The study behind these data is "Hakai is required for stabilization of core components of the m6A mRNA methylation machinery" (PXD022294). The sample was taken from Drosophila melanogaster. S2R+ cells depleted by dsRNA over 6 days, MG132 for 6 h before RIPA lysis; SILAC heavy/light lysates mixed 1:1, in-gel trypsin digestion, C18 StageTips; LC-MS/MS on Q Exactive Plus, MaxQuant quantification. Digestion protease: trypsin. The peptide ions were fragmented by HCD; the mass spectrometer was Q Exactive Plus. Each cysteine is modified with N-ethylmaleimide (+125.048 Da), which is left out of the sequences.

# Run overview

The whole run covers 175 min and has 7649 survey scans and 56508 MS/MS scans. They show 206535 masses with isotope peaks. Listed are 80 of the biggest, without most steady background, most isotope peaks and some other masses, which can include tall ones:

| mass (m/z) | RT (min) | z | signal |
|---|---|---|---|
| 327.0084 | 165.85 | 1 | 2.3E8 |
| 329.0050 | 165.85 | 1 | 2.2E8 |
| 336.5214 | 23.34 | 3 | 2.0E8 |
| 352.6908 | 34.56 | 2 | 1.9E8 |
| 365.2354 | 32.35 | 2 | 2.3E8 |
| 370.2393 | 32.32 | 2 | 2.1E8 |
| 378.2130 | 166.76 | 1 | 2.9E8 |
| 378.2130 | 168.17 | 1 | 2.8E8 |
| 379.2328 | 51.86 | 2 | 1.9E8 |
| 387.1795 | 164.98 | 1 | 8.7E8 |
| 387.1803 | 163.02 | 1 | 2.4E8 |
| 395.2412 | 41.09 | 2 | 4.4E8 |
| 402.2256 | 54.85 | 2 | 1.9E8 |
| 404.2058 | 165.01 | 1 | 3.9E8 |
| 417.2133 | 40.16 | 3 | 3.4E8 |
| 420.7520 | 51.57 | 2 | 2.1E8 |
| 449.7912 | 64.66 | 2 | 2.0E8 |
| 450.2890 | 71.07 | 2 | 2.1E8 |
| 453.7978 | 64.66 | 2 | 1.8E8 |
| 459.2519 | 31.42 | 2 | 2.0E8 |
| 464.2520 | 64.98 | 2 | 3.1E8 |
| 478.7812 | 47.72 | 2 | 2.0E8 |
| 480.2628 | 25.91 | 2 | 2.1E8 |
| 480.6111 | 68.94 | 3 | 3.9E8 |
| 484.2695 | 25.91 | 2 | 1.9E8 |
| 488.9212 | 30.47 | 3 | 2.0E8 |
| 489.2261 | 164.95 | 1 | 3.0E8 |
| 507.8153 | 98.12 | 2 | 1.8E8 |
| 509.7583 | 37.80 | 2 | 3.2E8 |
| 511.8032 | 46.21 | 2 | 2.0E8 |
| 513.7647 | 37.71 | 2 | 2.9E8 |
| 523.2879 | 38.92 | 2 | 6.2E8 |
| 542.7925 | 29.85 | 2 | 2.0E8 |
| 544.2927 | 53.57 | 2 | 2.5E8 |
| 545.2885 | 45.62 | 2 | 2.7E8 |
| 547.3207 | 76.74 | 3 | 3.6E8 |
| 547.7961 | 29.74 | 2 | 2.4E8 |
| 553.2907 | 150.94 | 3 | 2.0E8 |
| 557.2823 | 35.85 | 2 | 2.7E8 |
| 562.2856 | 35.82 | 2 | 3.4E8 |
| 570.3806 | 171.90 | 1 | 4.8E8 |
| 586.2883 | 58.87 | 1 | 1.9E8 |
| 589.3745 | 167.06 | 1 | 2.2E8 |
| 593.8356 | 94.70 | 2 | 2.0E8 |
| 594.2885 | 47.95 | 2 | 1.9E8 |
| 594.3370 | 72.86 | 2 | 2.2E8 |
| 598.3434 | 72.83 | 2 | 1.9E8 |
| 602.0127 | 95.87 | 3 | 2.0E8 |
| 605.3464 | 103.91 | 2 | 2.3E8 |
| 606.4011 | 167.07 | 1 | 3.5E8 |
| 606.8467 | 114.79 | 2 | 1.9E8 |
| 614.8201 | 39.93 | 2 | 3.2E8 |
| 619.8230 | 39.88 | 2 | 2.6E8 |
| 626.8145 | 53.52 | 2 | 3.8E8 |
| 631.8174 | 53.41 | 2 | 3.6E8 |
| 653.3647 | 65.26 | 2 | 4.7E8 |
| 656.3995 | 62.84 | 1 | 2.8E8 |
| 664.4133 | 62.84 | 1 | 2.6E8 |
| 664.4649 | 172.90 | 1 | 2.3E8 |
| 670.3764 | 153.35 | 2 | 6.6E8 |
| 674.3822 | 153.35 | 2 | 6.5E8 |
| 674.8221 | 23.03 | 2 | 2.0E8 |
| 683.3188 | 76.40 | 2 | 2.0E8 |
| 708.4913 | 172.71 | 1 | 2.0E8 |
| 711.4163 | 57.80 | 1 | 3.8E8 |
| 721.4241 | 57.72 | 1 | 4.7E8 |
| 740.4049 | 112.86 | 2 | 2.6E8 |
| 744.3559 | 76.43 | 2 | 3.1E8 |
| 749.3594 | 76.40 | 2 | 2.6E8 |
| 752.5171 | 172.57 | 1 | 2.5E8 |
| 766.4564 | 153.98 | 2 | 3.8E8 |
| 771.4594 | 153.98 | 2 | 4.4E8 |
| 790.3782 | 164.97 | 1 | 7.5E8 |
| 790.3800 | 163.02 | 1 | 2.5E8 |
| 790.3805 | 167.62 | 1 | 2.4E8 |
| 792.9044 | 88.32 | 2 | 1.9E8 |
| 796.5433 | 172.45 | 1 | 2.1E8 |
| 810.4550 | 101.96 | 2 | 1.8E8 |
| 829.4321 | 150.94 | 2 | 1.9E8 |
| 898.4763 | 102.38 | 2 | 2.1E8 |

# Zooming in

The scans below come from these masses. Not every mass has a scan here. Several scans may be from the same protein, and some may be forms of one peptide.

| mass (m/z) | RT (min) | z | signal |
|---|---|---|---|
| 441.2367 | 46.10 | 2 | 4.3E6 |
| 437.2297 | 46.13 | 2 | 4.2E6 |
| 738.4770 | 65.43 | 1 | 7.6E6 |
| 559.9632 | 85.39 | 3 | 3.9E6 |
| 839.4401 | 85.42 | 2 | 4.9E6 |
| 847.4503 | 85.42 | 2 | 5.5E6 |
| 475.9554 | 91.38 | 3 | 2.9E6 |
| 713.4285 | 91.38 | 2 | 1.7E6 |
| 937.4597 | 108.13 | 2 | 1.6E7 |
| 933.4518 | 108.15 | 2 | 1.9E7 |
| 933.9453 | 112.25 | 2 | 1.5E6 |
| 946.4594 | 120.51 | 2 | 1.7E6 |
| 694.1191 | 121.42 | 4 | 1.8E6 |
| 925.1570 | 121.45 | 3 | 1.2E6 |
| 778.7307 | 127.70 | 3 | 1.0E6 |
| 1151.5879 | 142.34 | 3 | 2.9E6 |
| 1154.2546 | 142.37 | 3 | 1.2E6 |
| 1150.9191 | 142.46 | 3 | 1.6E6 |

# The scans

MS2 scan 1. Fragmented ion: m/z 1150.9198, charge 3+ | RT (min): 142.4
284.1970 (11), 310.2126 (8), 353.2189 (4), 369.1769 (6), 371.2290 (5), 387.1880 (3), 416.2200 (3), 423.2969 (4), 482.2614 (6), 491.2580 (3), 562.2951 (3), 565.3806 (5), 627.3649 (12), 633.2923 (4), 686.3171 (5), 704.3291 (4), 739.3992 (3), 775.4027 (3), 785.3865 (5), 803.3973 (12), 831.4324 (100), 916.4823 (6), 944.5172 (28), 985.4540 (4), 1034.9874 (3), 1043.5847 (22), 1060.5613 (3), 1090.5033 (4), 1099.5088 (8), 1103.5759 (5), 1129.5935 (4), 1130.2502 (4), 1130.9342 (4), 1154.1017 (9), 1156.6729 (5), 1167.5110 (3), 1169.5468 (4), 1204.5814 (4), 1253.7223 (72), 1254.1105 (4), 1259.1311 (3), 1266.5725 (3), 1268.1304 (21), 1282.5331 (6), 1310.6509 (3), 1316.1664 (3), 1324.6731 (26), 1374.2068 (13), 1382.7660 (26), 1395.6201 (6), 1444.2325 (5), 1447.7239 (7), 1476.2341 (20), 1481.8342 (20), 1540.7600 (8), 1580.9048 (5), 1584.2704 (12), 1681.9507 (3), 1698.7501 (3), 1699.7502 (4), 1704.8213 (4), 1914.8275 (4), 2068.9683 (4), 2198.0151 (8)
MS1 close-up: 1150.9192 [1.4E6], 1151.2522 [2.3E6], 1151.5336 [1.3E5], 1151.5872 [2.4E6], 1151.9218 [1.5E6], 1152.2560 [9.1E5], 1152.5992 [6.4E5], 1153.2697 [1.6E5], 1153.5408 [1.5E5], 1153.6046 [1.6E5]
Marked peaks: y9 831.4324, y13 1253.7223, y10 944.5172, y25^2+ 1324.6731, y14 1382.7660, y11 1043.5847, y24^2+ 1268.1304, y15 1481.8342, y28^2+ 1476.2341, y26^2+ 1374.2068, b8 803.3973, y13^2+ 627.3649, y30^2+ 1584.2704, b3 284.1970, y23^2+ 1154.1017, internal PIV 310.2126, b20^2+ 1099.5088, y29^2+ 1540.7600, b20 2198.0151, y27^2+ 1447.7239, b9 916.4823, b5-18 482.2614, y16 1580.9048, y22^2+ 1103.5759, b8-18 785.3865, y12 1156.6729, b4 371.2290, y28-64^2+ 1444.2325, b7-18 686.3171, b7 704.3291, b18^2+ 985.4540, b19 2068.9683, b20-18^2+ 1090.5033, internal PIVL 423.2969, b22^2+ 1204.5814, b4-18 353.2189, b23^2+ 1254.1105, a8 775.4027, y9^2+ 416.2200, y24-18^2+ 1259.1311, b19^2+ 1034.9874, y5 491.2580, y6 562.2951, y17 1681.9507, internal LSEG 387.1880, y25-17^2+ 1316.1664, b8-64 739.3992, b24^2+ 1310.6509
Proposed sequence: GILSEGM(ox)VLCTSNADHTVVEPIVLPATATAGSR [very strong]

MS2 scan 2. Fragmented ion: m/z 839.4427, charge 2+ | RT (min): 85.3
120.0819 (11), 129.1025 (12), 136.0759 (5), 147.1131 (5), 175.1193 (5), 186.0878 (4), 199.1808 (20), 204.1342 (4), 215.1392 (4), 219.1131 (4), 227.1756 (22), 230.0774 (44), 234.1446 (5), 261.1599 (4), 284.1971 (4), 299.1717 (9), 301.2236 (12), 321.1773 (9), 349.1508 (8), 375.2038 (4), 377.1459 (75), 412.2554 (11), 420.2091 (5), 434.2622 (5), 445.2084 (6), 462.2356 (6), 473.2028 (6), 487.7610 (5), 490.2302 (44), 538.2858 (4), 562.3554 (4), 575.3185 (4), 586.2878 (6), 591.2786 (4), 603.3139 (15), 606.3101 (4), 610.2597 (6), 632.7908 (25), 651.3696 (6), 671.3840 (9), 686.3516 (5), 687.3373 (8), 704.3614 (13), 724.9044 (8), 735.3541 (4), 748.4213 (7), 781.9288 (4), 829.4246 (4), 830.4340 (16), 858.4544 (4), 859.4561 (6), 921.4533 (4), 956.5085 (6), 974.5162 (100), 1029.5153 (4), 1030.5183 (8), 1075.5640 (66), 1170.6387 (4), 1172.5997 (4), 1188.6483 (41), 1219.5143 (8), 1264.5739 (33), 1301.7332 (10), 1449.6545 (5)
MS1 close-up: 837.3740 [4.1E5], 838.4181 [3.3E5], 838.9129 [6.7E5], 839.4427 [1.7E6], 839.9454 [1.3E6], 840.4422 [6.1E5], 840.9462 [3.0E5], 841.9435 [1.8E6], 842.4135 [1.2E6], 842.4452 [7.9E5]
Marked peaks: y9 974.5162, b3 377.1459, y10 1075.5640, b2 230.0774, b4 490.2302, y11 1188.6483, internal LL 227.1756, internal LL-28 199.1808, precursor-18^2+ 830.4340, b5 603.3139, b6 704.3614, y1-18 129.1025, Imm-F 120.0819, y12 1301.7332, y3 321.1773, y13^2+ 724.9044, b6-17 687.3373, a3 349.1508, y7 748.4213, y9-18 956.5085, b4-17 473.2028, y12^2+ 651.3696, a4 462.2356, y8-18 859.4561, b5-17 586.2878, y9^2+ 487.7610, b6-18 686.3516, y1 147.1131, y4 434.2622, y2 234.1446, a5 575.3185, internal LT 215.1392, y5 562.3554, internal NFL 375.2038, y10^2+ 538.2858, y11-18 1170.6387, y14^2+ 781.9288, internal FL 261.1599
Proposed sequence: DNFLLTPEGEKLSSK [very strong]

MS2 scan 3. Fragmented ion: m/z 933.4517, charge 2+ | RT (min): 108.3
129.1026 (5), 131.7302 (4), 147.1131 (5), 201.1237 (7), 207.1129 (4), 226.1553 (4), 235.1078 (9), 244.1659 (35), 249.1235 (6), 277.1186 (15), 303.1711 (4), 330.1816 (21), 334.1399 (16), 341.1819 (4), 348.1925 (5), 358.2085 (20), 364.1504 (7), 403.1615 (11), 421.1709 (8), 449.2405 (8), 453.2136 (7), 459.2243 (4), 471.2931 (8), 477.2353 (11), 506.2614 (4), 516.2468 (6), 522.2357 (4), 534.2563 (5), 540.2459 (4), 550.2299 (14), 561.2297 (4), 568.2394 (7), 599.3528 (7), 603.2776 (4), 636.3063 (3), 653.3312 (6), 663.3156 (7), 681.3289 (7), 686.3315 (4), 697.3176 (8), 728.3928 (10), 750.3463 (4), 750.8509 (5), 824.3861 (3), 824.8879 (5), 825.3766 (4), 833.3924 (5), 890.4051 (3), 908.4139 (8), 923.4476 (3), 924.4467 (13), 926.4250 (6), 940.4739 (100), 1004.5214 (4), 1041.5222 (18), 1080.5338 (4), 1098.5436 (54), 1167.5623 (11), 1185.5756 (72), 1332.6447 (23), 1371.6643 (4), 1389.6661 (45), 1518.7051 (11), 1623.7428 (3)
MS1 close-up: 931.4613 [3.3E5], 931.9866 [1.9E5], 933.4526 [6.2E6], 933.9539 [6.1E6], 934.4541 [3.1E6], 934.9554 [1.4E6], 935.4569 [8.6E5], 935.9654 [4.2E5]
Marked peaks: y8 940.4739, y11 1185.5756, y10 1098.5436, y13 1389.6661, y2 244.1659, y12 1332.6447, b3-18 330.1816, y3 358.2085, y9 1041.5222, internal FEG 334.1399, internal FE 277.1186, precursor-18^2+ 924.4467, y14 1518.7051, y11-18 1167.5623, b4 477.2353, y6 728.3928, internal SF 235.1078, internal SFEG 421.1709, y4 471.2931, internal PDEQLN 697.3176, b9-18 908.4139, a4 449.2405, internal SFE 364.1504, b6-18 663.3156, b2 201.1237, b6 681.3289, y5 599.3528, a6 653.3312, b9 926.4250, b5-18 516.2468, internal FE-28 249.1235, y15-18^2+ isotope 824.8879, y15^2+ 833.3924, b3 348.1925, b5 534.2563, y1 147.1131, y14-18^2+ 750.8509, y1-18 129.1026, y13-18 1371.6643, b7-18 750.3463, internal SF-28 207.1129, y2-18 226.1553, y3-17 341.1819, b8 825.3766, a5 506.2614, b4-18 459.2243, y13-18^2+ 686.3315, y10-18 1080.5338, y8-17 923.4476, y15-18^2+ 824.3861
Proposed sequence: LSFEGFSGTPDEQLNPK [very strong]

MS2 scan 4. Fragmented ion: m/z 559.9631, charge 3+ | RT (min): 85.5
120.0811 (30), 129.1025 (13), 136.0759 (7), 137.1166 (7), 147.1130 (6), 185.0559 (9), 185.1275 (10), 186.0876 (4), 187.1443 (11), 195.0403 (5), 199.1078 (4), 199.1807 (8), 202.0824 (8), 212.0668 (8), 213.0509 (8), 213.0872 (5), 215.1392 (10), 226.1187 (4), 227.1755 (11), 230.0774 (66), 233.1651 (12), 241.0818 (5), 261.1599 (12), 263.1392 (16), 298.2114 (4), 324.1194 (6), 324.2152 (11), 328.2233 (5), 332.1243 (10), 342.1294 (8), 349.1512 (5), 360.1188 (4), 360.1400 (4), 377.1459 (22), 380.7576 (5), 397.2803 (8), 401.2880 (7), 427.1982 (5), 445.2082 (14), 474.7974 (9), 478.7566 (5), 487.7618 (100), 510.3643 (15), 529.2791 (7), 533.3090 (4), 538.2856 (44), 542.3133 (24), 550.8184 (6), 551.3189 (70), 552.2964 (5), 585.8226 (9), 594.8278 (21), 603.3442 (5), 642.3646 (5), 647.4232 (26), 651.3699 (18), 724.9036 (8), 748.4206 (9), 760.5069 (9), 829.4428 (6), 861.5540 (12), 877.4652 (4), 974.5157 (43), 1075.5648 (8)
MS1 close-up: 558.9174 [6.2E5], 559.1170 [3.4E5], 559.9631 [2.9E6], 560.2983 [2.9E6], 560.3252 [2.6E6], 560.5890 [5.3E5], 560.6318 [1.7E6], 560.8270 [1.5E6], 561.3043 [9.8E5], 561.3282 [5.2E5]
Same neutral mass as scan 2, in a different charge state and at about the same time. Recurring here: that scan's y1, y7, y9, y9^2+, y10, y10^2+, y12^2+ and y13^2+.
Marked peaks: y9^2+ 487.7618, b2 230.0774, y10^2+ 538.2856, y9 974.5157, Imm-F 120.0811, b3 377.1459, y11^2+ 594.8278, y12^2+ 651.3699, y1-18 129.1025, internal FL 261.1599, internal FL-28 233.1651, internal LL 227.1755, internal LT-28 187.1443, internal LT 215.1392, y11-18^2+ 585.8226, y7 748.4206, y13^2+ 724.9036, y10 1075.5648, b2-17 213.0509, a2 202.0824, internal LL-28 199.1807, b2-18 212.0668, y10-18^2+ 529.2791, y1 147.1130, y9-18^2+ 478.7566, y12-18^2+ 642.3646, internal LLT 328.2233, a3 349.1512, b3-17 360.1188, y8 877.4652, internal TP 199.1078
Proposed sequence: DNFLLTPEGEKLSSK [very strong]

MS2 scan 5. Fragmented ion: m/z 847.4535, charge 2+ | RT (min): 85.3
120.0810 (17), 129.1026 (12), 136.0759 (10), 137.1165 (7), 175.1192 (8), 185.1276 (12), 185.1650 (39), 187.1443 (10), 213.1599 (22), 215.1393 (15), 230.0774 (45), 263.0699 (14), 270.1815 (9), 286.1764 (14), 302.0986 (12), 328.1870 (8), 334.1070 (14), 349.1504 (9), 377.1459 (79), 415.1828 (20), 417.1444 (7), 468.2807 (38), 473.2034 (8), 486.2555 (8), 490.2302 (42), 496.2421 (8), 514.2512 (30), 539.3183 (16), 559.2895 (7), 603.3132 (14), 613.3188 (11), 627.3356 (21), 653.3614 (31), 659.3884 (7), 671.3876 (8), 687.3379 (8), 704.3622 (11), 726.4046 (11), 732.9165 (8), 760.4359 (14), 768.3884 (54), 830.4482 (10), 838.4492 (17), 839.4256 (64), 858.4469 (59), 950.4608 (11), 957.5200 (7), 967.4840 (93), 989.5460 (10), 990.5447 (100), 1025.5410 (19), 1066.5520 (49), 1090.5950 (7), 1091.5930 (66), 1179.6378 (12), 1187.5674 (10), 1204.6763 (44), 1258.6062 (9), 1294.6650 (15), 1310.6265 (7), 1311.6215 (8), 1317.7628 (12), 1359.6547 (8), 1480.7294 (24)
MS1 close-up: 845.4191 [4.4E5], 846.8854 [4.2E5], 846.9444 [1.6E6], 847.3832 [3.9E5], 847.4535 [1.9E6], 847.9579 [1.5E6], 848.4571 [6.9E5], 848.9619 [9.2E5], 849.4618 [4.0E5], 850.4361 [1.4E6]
Relative to scan 2, this peptide measures about 16.02 Da heavier. The peaks in common include that scan's b2, b3, b4, b5 and b6. Moved by the same mass, divided by the ion's charge: that scan's y9 to 990.5447, y10 to 1091.5930, y11 to 1204.6763, y12 to 1317.7628, y12^2+ to 659.3884.
Marked peaks: y9 990.5447, b3 377.1459, y10 1091.5930, b2 230.0774, y11 1204.6763, b4 490.2302, precursor-18^2+ 838.4492, Imm-F 120.0810, b5 603.3132, y12 1317.7628, b6 704.3622, a3 349.1504, b4-17 473.2034, b6-17 687.3379, y13^2+ 732.9165, y12^2+ 659.3884, y1-18 137.1165
Proposed sequence: DNFLLTPEGEK(+8)LSSK(+8) [moderate]

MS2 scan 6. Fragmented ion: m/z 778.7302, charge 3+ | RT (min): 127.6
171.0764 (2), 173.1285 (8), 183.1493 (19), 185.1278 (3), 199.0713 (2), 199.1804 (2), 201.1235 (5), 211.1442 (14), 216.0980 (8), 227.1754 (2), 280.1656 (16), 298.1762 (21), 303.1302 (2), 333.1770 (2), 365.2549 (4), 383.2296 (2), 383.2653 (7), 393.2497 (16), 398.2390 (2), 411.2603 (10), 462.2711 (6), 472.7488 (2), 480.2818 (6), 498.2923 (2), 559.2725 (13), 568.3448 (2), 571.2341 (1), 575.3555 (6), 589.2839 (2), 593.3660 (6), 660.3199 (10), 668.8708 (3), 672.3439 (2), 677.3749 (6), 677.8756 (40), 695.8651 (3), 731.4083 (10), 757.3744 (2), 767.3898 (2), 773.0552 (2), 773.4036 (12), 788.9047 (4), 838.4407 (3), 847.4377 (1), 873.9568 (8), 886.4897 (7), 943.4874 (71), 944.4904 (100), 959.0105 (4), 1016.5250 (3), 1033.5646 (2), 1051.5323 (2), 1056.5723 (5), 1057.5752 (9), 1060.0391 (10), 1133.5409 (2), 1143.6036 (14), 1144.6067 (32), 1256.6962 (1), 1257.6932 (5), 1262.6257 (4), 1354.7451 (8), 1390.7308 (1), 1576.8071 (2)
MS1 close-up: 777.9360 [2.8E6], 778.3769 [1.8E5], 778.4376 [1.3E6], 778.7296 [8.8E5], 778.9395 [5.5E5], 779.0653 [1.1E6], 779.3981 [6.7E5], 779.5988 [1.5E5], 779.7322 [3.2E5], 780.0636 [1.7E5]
Marked peaks: y5 559.2725, y7 773.4036, y6 660.3199, y19^2+ 1060.0391, b2 216.0980, y15^2+ 873.9568, y8 886.4897, y13^2+ 788.9047, y17^2+ 959.0105, y11 1262.6257, y18^2+ 1016.5250, y14^2+ 838.4407, y12^2+ 695.8651, precursor-17^3+ 773.0552, y3 333.1770, y19-17^2+ 1051.5323, b2-17 199.0713, y9 1033.5646, y13 1576.8071, b3 303.1302, y12 1390.7308, b6-17 571.2341
Proposed sequence: TNSDGLAVWKDNFLLTPEGEK [very strong]

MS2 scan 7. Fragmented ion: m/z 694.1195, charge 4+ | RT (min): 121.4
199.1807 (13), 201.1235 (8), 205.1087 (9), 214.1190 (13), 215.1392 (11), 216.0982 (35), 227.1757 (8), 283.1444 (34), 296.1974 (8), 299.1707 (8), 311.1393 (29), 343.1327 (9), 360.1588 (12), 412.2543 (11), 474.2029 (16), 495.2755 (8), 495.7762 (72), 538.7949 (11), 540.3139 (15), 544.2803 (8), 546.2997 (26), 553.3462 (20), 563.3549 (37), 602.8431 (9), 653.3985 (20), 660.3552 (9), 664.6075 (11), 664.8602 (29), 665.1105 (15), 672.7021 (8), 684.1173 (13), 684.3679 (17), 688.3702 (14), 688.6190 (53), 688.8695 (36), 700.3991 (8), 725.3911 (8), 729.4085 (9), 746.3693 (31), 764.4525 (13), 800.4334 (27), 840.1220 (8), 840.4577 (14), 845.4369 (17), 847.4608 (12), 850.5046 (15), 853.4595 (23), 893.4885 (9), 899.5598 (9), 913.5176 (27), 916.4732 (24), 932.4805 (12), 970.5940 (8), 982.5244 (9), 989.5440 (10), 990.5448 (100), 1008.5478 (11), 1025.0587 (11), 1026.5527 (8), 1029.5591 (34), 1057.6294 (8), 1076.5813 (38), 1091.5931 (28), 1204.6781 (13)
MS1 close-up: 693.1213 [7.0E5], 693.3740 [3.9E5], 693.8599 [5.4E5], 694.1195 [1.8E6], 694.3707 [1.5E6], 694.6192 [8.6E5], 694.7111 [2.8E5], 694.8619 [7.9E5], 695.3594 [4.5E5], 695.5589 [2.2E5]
Marked peaks: y9 990.5448, y9^2+ 495.7762, b2 216.0982, y10 1091.5931, y10^2+ 546.2997, y23^3+ 853.4595, y7 764.4525, y11 1204.6781, y15^2+ 847.4608, b17-17^2+ 932.4805, y17^2+ 1008.5478, y19^3+ 729.4085, y11^2+ 602.8431, y8 893.4885, y17^3+ 672.7021
Proposed sequence: TNSDGLAVWK(+8)DNFLLTPEGEK(+8)LSSK(+8) [strong]

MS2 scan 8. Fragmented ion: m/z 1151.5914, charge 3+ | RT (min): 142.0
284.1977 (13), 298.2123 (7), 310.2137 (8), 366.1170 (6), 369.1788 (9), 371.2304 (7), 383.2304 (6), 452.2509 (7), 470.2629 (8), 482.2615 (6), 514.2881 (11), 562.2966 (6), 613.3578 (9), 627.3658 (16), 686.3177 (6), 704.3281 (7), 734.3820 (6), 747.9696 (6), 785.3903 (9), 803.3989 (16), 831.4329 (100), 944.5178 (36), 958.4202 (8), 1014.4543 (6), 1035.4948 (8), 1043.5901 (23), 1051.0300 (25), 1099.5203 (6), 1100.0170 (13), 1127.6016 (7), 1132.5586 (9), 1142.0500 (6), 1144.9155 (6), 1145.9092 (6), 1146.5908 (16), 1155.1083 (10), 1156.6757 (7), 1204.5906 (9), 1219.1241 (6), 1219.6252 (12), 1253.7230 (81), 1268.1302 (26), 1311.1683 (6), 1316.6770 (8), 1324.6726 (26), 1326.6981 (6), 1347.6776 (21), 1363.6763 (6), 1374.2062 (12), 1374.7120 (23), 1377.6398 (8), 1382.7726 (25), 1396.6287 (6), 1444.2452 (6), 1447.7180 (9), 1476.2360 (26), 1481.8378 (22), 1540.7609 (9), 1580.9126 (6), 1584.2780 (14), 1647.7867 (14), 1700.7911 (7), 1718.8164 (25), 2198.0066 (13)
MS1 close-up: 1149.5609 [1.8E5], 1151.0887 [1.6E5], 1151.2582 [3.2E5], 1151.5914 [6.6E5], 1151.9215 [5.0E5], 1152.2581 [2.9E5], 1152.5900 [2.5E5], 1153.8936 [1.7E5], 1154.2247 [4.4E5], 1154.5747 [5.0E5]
Marked peaks: y9 831.4329, y13 1253.7230, y10 944.5178, y25^2+ 1324.6726, y24^2+ 1268.1302, y28^2+ 1476.2360, y14 1382.7726, y26^2+ isotope 1374.7120, y11 1043.5901, y15 1481.8378, y13^2+ 627.3658, b8 803.3989, y30^2+ 1584.2780, b20 2198.0066, b3 284.1977, b20^2+ isotope 1100.0170, y26^2+ 1374.2062, y27^2+ 1447.7180, b22^2+ 1204.5906, y29^2+ 1540.7609, b8-18 785.3903, internal PIV 310.2137, b4 371.2304, b7 704.3281, y12 1156.6757, y8 734.3820, b5-18 482.2615, b20^2+ 1099.5203, y28-64^2+ 1444.2452, y16 1580.9126, b7-18 686.3177, precursor-18^3+ 1144.9155, y6 562.2966, internal LPAT 383.2304
Proposed sequence: GILSEGM(ox)VLCTSNADHTVVEPIVLPATATAGSR with an M+2 precursor [strong]

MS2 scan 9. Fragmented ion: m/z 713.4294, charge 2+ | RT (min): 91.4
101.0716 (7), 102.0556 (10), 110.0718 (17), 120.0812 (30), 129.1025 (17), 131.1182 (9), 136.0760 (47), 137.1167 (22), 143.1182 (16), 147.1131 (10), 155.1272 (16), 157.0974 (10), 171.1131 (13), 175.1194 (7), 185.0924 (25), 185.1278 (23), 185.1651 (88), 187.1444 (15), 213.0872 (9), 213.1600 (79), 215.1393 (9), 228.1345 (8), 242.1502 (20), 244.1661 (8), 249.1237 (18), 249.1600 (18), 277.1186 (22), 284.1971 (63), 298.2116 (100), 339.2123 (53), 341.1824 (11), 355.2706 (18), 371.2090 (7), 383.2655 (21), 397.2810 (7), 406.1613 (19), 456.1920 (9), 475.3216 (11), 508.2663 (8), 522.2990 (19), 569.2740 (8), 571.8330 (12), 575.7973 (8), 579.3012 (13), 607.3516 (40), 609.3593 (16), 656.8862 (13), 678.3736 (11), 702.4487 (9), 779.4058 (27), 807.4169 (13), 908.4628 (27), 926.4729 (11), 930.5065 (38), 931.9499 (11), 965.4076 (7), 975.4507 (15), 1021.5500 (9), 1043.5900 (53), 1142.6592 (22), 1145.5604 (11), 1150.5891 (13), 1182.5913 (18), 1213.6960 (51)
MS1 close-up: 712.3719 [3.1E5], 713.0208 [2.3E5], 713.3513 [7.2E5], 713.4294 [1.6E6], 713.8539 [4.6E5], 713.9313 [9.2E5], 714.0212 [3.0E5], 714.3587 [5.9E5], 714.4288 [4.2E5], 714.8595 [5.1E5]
Marked peaks: a2 185.1651, b2 213.1600, b3 284.1971, y8 1043.5900, y3 339.2123, y10 1213.6960, y10^2+ 607.3516, y7 930.5065, internal PS 185.0924, y9 1142.6592, y1-18 137.1167, b4 383.2655, y8^2+ 522.2990, a4 355.2706, internal VA-28 143.1182, y1 155.1272, internal VA 171.1131, y11^2+ 656.8862, y9^2+ 571.8330, y4 475.3216, internal PS-28 157.0974, internal LCN 456.1920, y6 702.4487, internal LCNL 569.2740, internal NL 228.1345
Proposed sequence: LVAVLCNLK(+8)PSK(+8) [very strong]

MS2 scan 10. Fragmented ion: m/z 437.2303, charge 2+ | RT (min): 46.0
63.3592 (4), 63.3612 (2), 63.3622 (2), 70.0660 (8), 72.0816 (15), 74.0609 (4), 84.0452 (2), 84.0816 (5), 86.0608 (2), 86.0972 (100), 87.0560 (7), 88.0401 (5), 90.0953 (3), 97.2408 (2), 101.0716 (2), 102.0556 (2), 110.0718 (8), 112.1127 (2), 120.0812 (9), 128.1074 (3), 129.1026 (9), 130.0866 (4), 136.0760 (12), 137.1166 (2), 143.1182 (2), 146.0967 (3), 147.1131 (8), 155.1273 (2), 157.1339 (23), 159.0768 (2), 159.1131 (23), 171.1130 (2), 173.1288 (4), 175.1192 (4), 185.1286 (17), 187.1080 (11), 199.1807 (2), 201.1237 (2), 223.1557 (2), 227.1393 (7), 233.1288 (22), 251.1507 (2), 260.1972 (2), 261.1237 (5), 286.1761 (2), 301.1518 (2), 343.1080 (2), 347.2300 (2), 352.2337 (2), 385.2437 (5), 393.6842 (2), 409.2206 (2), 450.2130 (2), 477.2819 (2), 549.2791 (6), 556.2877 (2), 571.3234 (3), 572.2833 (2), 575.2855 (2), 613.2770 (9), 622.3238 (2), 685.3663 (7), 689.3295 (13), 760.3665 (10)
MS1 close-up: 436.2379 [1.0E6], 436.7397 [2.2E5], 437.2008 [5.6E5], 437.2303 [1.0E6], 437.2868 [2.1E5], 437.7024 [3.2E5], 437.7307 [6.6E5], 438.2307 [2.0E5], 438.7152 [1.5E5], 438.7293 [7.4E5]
Marked peaks: Imm-L/I 86.0972, a2 157.1339, b2 185.1286, y5 689.3295, y6 760.3665, y1-18 129.1026, y1 147.1131, Imm-N 87.0560, Imm-K-17 84.0816, y1-17 130.0866, internal SI-28 173.1288, y2 260.1972, internal SI 201.1237, y4 575.2855, internal NC 343.1080, y3 347.2300
Proposed sequence: LANCSIK [very strong]

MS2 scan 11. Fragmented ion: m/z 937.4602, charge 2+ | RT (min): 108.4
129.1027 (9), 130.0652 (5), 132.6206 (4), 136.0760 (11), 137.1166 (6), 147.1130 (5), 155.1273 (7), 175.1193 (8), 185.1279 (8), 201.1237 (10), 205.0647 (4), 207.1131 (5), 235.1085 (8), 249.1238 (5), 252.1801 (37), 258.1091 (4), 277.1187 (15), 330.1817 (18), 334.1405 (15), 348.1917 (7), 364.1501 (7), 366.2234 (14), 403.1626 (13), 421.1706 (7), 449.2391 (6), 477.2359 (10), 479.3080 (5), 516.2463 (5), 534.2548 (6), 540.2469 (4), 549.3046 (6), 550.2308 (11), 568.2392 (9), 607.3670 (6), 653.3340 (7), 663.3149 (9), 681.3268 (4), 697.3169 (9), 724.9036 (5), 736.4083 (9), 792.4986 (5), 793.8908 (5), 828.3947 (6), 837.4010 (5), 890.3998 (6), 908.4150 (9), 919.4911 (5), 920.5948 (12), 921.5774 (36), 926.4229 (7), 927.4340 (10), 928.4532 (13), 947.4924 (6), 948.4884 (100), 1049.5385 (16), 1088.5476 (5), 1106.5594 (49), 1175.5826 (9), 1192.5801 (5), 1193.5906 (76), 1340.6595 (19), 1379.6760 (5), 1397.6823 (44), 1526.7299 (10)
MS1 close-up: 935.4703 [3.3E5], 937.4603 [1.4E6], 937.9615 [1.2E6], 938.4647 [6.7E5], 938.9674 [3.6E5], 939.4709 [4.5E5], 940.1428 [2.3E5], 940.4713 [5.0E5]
Compared with scan 3, this peptide measures about 8.02 Da heavier. Recurring here: scan 3's b2, b3, b4, b5, b6 and b9. Moved by the same mass: scan 3's y1 to 155.1273, y2 to 252.1801, y3 to 366.2234, y4 to 479.3080, y5 to 607.3670.
Marked peaks: y8 948.4884, y11 1193.5906, y10 1106.5594, y13 1397.6823, y2 252.1801, y12 1340.6595, b3-18 330.1817, y9 1049.5385, internal FEG 334.1405, internal FE 277.1187, y3 366.2234, precursor-18^2+ 928.4532, y14 1526.7299, b2 201.1237, b4 477.2359, internal PDEQLN 697.3169, b9-18 908.4150, y11-18 1175.5826, y6 736.4083, b6-18 663.3149, internal SF 235.1085, b3 348.1917, internal SFE 364.1501, b9 926.4229, y1 155.1273, internal SFEG 421.1706, a6 653.3340, y5 607.3670, y15-18^2+ 828.3947, b5 534.2548, y1-18 137.1166, a4 449.2391, y4 479.3080, internal SF-28 207.1131, y10-18 1088.5476, y15^2+ 837.4010, y13-18 1379.6760, internal FE-28 249.1238, b5-18 516.2463, b6 681.3268, internal EQ 258.1091
Proposed sequence: LSFEGFSGTPDEQLNPK(+8) [very strong]

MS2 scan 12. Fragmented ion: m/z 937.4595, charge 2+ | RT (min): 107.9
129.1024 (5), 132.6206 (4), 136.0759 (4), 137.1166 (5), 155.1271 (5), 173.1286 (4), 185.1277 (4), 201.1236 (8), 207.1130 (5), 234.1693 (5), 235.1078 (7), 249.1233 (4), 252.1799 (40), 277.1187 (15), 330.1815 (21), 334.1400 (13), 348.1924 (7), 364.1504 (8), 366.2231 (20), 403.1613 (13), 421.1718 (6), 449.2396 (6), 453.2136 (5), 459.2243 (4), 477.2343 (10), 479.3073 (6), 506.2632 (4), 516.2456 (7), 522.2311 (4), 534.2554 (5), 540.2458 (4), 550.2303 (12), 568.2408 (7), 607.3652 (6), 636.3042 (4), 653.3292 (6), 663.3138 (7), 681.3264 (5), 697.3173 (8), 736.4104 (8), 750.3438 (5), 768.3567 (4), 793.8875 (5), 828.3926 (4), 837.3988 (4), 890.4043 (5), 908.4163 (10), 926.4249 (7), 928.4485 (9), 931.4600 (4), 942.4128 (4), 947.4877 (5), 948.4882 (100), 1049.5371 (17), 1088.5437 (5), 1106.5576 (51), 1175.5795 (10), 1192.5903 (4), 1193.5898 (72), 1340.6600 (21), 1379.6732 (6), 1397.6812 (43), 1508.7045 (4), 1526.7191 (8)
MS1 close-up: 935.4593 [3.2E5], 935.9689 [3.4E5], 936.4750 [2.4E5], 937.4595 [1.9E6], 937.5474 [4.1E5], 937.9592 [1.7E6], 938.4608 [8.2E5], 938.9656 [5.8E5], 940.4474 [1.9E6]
The same precursor as scan 11 and at about the same time. Recurring here: scan 11's y8, y9, y10, y11, y12, y13, y14 and y15^2+.
Marked peaks: y8 948.4882, y11 1193.5898, y10 1106.5576, y13 1397.6812, y2 252.1799, y12 1340.6600, b3-18 330.1815, y3 366.2231, y9 1049.5371, internal FE 277.1187, internal FEG 334.1400, b4 477.2343, b9-18 908.4163, y11-18 1175.5795, precursor-18^2+ 928.4485, internal PDEQLN 697.3173, y6 736.4104, y14 1526.7191, b2 201.1236, internal SFE 364.1504, internal SF 235.1078, b3 348.1924, b6-18 663.3138, b9 926.4249, b5-18 516.2456, internal SFEG 421.1718, y4 479.3073, a6 653.3292, a4 449.2396, y5 607.3652, y13-18 1379.6732, y1 155.1271, b5 534.2554, internal SF-28 207.1130, y1-18 137.1166, y10-18 1088.5437, y2-18 234.1693, b6 681.3264, b7-18 750.3438, a5 506.2632, y15^2+ 837.3988, b7 768.3567, y15-18^2+ 828.3926, b14 1508.7045, y8-17 931.4600, internal FE-28 249.1233, a2 173.1286, b4-18 459.2243
Proposed sequence: LSFEGFSGTPDEQLNPK(+8) [very strong]

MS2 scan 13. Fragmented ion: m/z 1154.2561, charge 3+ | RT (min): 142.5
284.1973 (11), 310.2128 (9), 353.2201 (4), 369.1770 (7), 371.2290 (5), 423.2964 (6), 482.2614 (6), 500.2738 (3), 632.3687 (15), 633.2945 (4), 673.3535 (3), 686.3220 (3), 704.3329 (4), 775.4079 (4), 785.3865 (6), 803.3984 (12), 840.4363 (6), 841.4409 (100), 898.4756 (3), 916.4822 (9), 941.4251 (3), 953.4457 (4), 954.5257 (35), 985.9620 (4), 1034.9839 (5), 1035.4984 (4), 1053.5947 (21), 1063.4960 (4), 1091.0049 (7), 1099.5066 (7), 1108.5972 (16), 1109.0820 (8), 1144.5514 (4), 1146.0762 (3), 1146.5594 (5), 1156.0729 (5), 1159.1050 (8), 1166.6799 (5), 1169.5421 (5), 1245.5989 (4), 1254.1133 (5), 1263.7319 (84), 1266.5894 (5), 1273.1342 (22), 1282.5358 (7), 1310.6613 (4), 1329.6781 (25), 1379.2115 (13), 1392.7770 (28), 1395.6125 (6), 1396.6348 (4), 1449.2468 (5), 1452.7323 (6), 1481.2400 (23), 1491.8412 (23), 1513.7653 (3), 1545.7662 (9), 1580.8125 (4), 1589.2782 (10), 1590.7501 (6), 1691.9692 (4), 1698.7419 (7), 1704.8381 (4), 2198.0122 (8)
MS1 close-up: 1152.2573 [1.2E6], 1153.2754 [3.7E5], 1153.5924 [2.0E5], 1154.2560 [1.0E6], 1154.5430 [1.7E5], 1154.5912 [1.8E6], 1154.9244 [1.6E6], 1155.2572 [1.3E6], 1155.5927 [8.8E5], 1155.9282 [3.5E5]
Relative to scan 1, this peptide measures about 10.01 Da heavier. The peaks in common include that scan's b7, b8, b9, b19^2+, b20, b20^2+, b23^2+ and b24^2+. Moved by the same mass: scan 1's y9 to 841.4409, y10 to 954.5257, y11 to 1053.5947, y12 to 1166.6799, y13 to 1263.7319.
Marked peaks: y9 841.4409, y13 1263.7319, y10 954.5257, y14 1392.7770, y25^2+ 1329.6781, y15 1491.8412, y28^2+ 1481.2400, y24^2+ 1273.1342, y11 1053.5947, y13^2+ 632.3687, y26^2+ 1379.2115, b8 803.3984, b3 284.1973, y30^2+ 1589.2782, y29^2+ 1545.7662, internal PIV 310.2128, b9 916.4822, y23^2+ 1159.1050, b20 2198.0122, b20^2+ 1099.5066, b20-17^2+ 1091.0049, b5-18 482.2614, b8-18 785.3865, internal PIVL 423.2964, y27^2+ 1452.7323, b4 371.2290, b19^2+ 1034.9839, y28-64^2+ 1449.2468, b23^2+ 1254.1133, y12 1166.6799, b4-18 353.2201, b7 704.3329, b24^2+ 1310.6613, b11 1245.5989, a8 775.4079, y17 1691.9692, b5 500.2738, y7 673.3535, b7-18 686.3220, y29-64^2+ 1513.7653, b9-18 898.4756
Proposed sequence: GILSEGM(ox)VLCTSNADHTVVEPIVLPATATAGSR(+10) [very strong]

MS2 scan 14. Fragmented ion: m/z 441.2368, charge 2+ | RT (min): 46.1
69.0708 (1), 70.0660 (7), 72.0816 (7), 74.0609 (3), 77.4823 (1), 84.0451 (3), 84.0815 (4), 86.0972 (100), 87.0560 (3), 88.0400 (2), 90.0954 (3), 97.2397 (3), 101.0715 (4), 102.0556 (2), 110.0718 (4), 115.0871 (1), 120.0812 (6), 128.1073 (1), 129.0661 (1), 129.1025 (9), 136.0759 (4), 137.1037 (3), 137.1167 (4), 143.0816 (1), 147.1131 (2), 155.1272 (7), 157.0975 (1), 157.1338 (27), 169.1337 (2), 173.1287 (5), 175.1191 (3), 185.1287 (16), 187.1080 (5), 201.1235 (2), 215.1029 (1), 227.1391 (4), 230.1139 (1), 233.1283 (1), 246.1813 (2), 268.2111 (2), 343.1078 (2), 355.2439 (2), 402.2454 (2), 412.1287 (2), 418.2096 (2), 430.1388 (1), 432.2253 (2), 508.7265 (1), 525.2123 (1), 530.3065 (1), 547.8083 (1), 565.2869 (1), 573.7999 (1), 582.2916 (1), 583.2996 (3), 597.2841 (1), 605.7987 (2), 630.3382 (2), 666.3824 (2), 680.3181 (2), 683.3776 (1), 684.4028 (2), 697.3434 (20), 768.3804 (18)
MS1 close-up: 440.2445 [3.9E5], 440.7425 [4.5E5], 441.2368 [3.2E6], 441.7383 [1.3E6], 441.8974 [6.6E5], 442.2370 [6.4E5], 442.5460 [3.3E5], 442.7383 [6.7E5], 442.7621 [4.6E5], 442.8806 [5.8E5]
Against scan 10, the neutral mass is about 8.01 Da heavier. Shared peaks include that scan's b2. Moved by the same mass: that scan's y1 to 155.1272, y2 to 268.2111, y3 to 355.2439, y4 to 583.2996, y5 to 697.3434.
Marked peaks: Imm-L/I 86.0972, a2 157.1338, y5 697.3434, y6 768.3804, b2 185.1287, y1 155.1272, internal SI-28 173.1287, y1-18 137.1167, y4 583.2996, Imm-N 87.0560, internal NC 343.1078, y3 355.2439, y2 268.2111, internal SI 201.1235, internal NCS-18 412.1287, y5-17 680.3181, internal NCS 430.1388, y4-18 565.2869
Proposed sequence: LANCSIK(+8) [very strong]

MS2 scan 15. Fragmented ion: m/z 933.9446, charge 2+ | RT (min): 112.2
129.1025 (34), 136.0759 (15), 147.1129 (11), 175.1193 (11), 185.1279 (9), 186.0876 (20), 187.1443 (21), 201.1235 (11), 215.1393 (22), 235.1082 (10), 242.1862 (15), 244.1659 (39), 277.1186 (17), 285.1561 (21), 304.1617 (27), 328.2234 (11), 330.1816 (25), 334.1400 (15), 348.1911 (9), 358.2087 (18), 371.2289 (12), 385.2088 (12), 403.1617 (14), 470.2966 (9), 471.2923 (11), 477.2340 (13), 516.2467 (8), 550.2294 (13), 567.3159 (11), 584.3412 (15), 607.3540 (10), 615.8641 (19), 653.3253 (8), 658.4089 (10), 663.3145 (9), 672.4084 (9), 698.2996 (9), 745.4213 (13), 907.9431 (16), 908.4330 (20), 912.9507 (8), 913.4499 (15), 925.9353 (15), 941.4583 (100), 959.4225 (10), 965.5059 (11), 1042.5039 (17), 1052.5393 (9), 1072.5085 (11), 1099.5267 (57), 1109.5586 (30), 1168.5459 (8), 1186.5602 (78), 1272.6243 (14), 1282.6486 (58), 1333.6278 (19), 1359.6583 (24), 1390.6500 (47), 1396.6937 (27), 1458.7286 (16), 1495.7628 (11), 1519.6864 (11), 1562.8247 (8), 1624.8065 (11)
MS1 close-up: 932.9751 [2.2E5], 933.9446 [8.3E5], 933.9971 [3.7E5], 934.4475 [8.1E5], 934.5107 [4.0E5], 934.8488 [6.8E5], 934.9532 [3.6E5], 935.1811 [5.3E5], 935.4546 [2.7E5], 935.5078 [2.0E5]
Against scan 3, the neutral mass is about 0.99 Da heavier. The peaks in common include scan 3's b2, b3, b4, y1, y2, y3 and y4. Shifted by that mass: that scan's y8 to 941.4583, y9 to 1042.5039, y10 to 1099.5267, y11 to 1186.5602, y12 to 1333.6278.
Marked peaks: y8 941.4583, y11 1186.5602, y10 1099.5267, y13 1390.6500, y2 244.1659, y1-18 129.1025, b3-18 330.1816, y12 1333.6278, y3 358.2087, internal FE 277.1186, y9 1042.5039, internal FEG 334.1400, b4 477.2340, b2 201.1235, y4 471.2923, y1 147.1129, y14 1519.6864, internal SF 235.1082, internal PDEQ(deam)LN 698.2996, b6-18 663.3145, b3 348.1911, b5-18 516.2467, y11-18 1168.5459
Proposed sequence: LSFEGFSGTPDEQ(deam)LNPK [strong]

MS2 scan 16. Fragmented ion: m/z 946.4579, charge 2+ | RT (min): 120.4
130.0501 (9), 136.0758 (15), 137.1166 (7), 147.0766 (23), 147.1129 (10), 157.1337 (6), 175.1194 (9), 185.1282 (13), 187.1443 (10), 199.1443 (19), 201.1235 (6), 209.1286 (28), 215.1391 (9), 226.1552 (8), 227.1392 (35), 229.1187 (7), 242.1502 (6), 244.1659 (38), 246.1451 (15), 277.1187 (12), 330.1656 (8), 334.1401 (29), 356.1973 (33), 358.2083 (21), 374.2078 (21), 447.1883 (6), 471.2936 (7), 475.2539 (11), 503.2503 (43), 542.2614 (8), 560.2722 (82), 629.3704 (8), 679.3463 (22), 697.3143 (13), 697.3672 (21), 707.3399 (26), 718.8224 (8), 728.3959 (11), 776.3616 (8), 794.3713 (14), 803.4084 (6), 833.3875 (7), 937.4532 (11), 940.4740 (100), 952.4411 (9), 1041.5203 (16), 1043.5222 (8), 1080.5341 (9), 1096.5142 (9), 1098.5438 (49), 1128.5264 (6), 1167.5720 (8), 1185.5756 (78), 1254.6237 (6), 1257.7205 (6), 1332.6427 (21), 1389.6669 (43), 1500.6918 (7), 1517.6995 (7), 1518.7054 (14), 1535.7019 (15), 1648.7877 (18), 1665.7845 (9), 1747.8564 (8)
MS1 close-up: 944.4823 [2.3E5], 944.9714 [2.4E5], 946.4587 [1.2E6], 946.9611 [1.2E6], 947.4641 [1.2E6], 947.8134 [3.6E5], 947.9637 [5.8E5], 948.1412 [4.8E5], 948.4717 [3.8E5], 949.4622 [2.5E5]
Relative to scan 3, the neutral mass is about 26.01 Da heavier. Shared peaks include scan 3's y8, y9, y10, y11, y12, y13, y14 and y15^2+. Moved by the same mass: scan 3's b2 to 227.1392, b3 to 374.2078, b4 to 503.2503, b5 to 560.2722, b6 to 707.3399.
Marked peaks: y8 940.4740, b5 560.2722, y11 1185.5756, y10 1098.5438, y13 1389.6669, b4 503.2503, y2 244.1659, b2 227.1392, b3-18 356.1973, internal FEG 334.1401, b2-18 209.1286, b6 707.3399, a6 679.3463, b3 374.2078, y12 1332.6427, y3 358.2083, a2 199.1443, y9 1041.5203, b7 794.3713, y14 1518.7054, internal PDEQLN 697.3143, internal FE 277.1187, y6 728.3959, a4 475.2539, precursor-18^2+ 937.4532, y1 147.1129, b9 952.4411, y10-18 1080.5341, y15 1665.7845, b7-18 776.3616, y2-18 226.1552, b5-18 542.2614, y11-18 1167.5720, y4 471.2936, y15^2+ 833.3875, y14-18 1500.6918, internal QL 242.1502
Proposed sequence: (+26)-LSFEGFSGTPDEQLNPK [strong]

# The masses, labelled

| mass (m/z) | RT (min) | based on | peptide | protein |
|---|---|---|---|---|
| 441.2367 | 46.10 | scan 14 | LANCSIK(+8) | TyrRS |
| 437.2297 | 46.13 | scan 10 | LANCSIK | TyrRS |
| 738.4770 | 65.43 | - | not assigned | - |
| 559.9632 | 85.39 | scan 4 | DNFLLTPEGEKLSSK | TyrRS |
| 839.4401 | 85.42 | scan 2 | DNFLLTPEGEKLSSK | TyrRS |
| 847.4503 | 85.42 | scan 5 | DNFLLTPEGEK(+8)LSSK(+8) (uncertain) | TyrRS, if the peptide is right |
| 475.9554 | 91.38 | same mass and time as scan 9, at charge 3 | LVAVLCNLK(+8)PSK(+8) | TyrRS |
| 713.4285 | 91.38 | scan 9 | LVAVLCNLK(+8)PSK(+8) | TyrRS |
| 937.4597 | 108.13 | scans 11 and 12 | LSFEGFSGTPDEQLNPK(+8) | TyrRS |
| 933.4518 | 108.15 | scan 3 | LSFEGFSGTPDEQLNPK | TyrRS |
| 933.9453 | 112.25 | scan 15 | LSFEGFSGTPDEQ(deam)LNPK | TyrRS |
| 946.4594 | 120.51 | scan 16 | (+26)-LSFEGFSGTPDEQLNPK | TyrRS |
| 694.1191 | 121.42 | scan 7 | TNSDGLAVWK(+8)DNFLLTPEGEK(+8)LSSK(+8) | TyrRS |
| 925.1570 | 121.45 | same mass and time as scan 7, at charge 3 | TNSDGLAVWK(+8)DNFLLTPEGEK(+8)LSSK(+8) | TyrRS |
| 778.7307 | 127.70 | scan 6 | TNSDGLAVWKDNFLLTPEGEK | TyrRS |
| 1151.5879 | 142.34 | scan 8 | GILSEGM(ox)VLCTSNADHTVVEPIVLPATATAGSR with an M+2 precursor | TyrRS |
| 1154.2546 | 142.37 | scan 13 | GILSEGM(ox)VLCTSNADHTVVEPIVLPATATAGSR(+10) | TyrRS |
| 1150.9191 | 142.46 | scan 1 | GILSEGM(ox)VLCTSNADHTVVEPIVLPATATAGSR | TyrRS |

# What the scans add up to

- Scans 1, 2, 3, 4, 6, 7, 8, 9, 10, 11, 12, 13, 14, 15 and 16: 7 peptides of Tyrosine--tRNA ligase (TyrRS, Q9VV60). These scans cover residues 418-429, 432-481 and 494-525 of its 525 residues. Scan 5 may belong here too.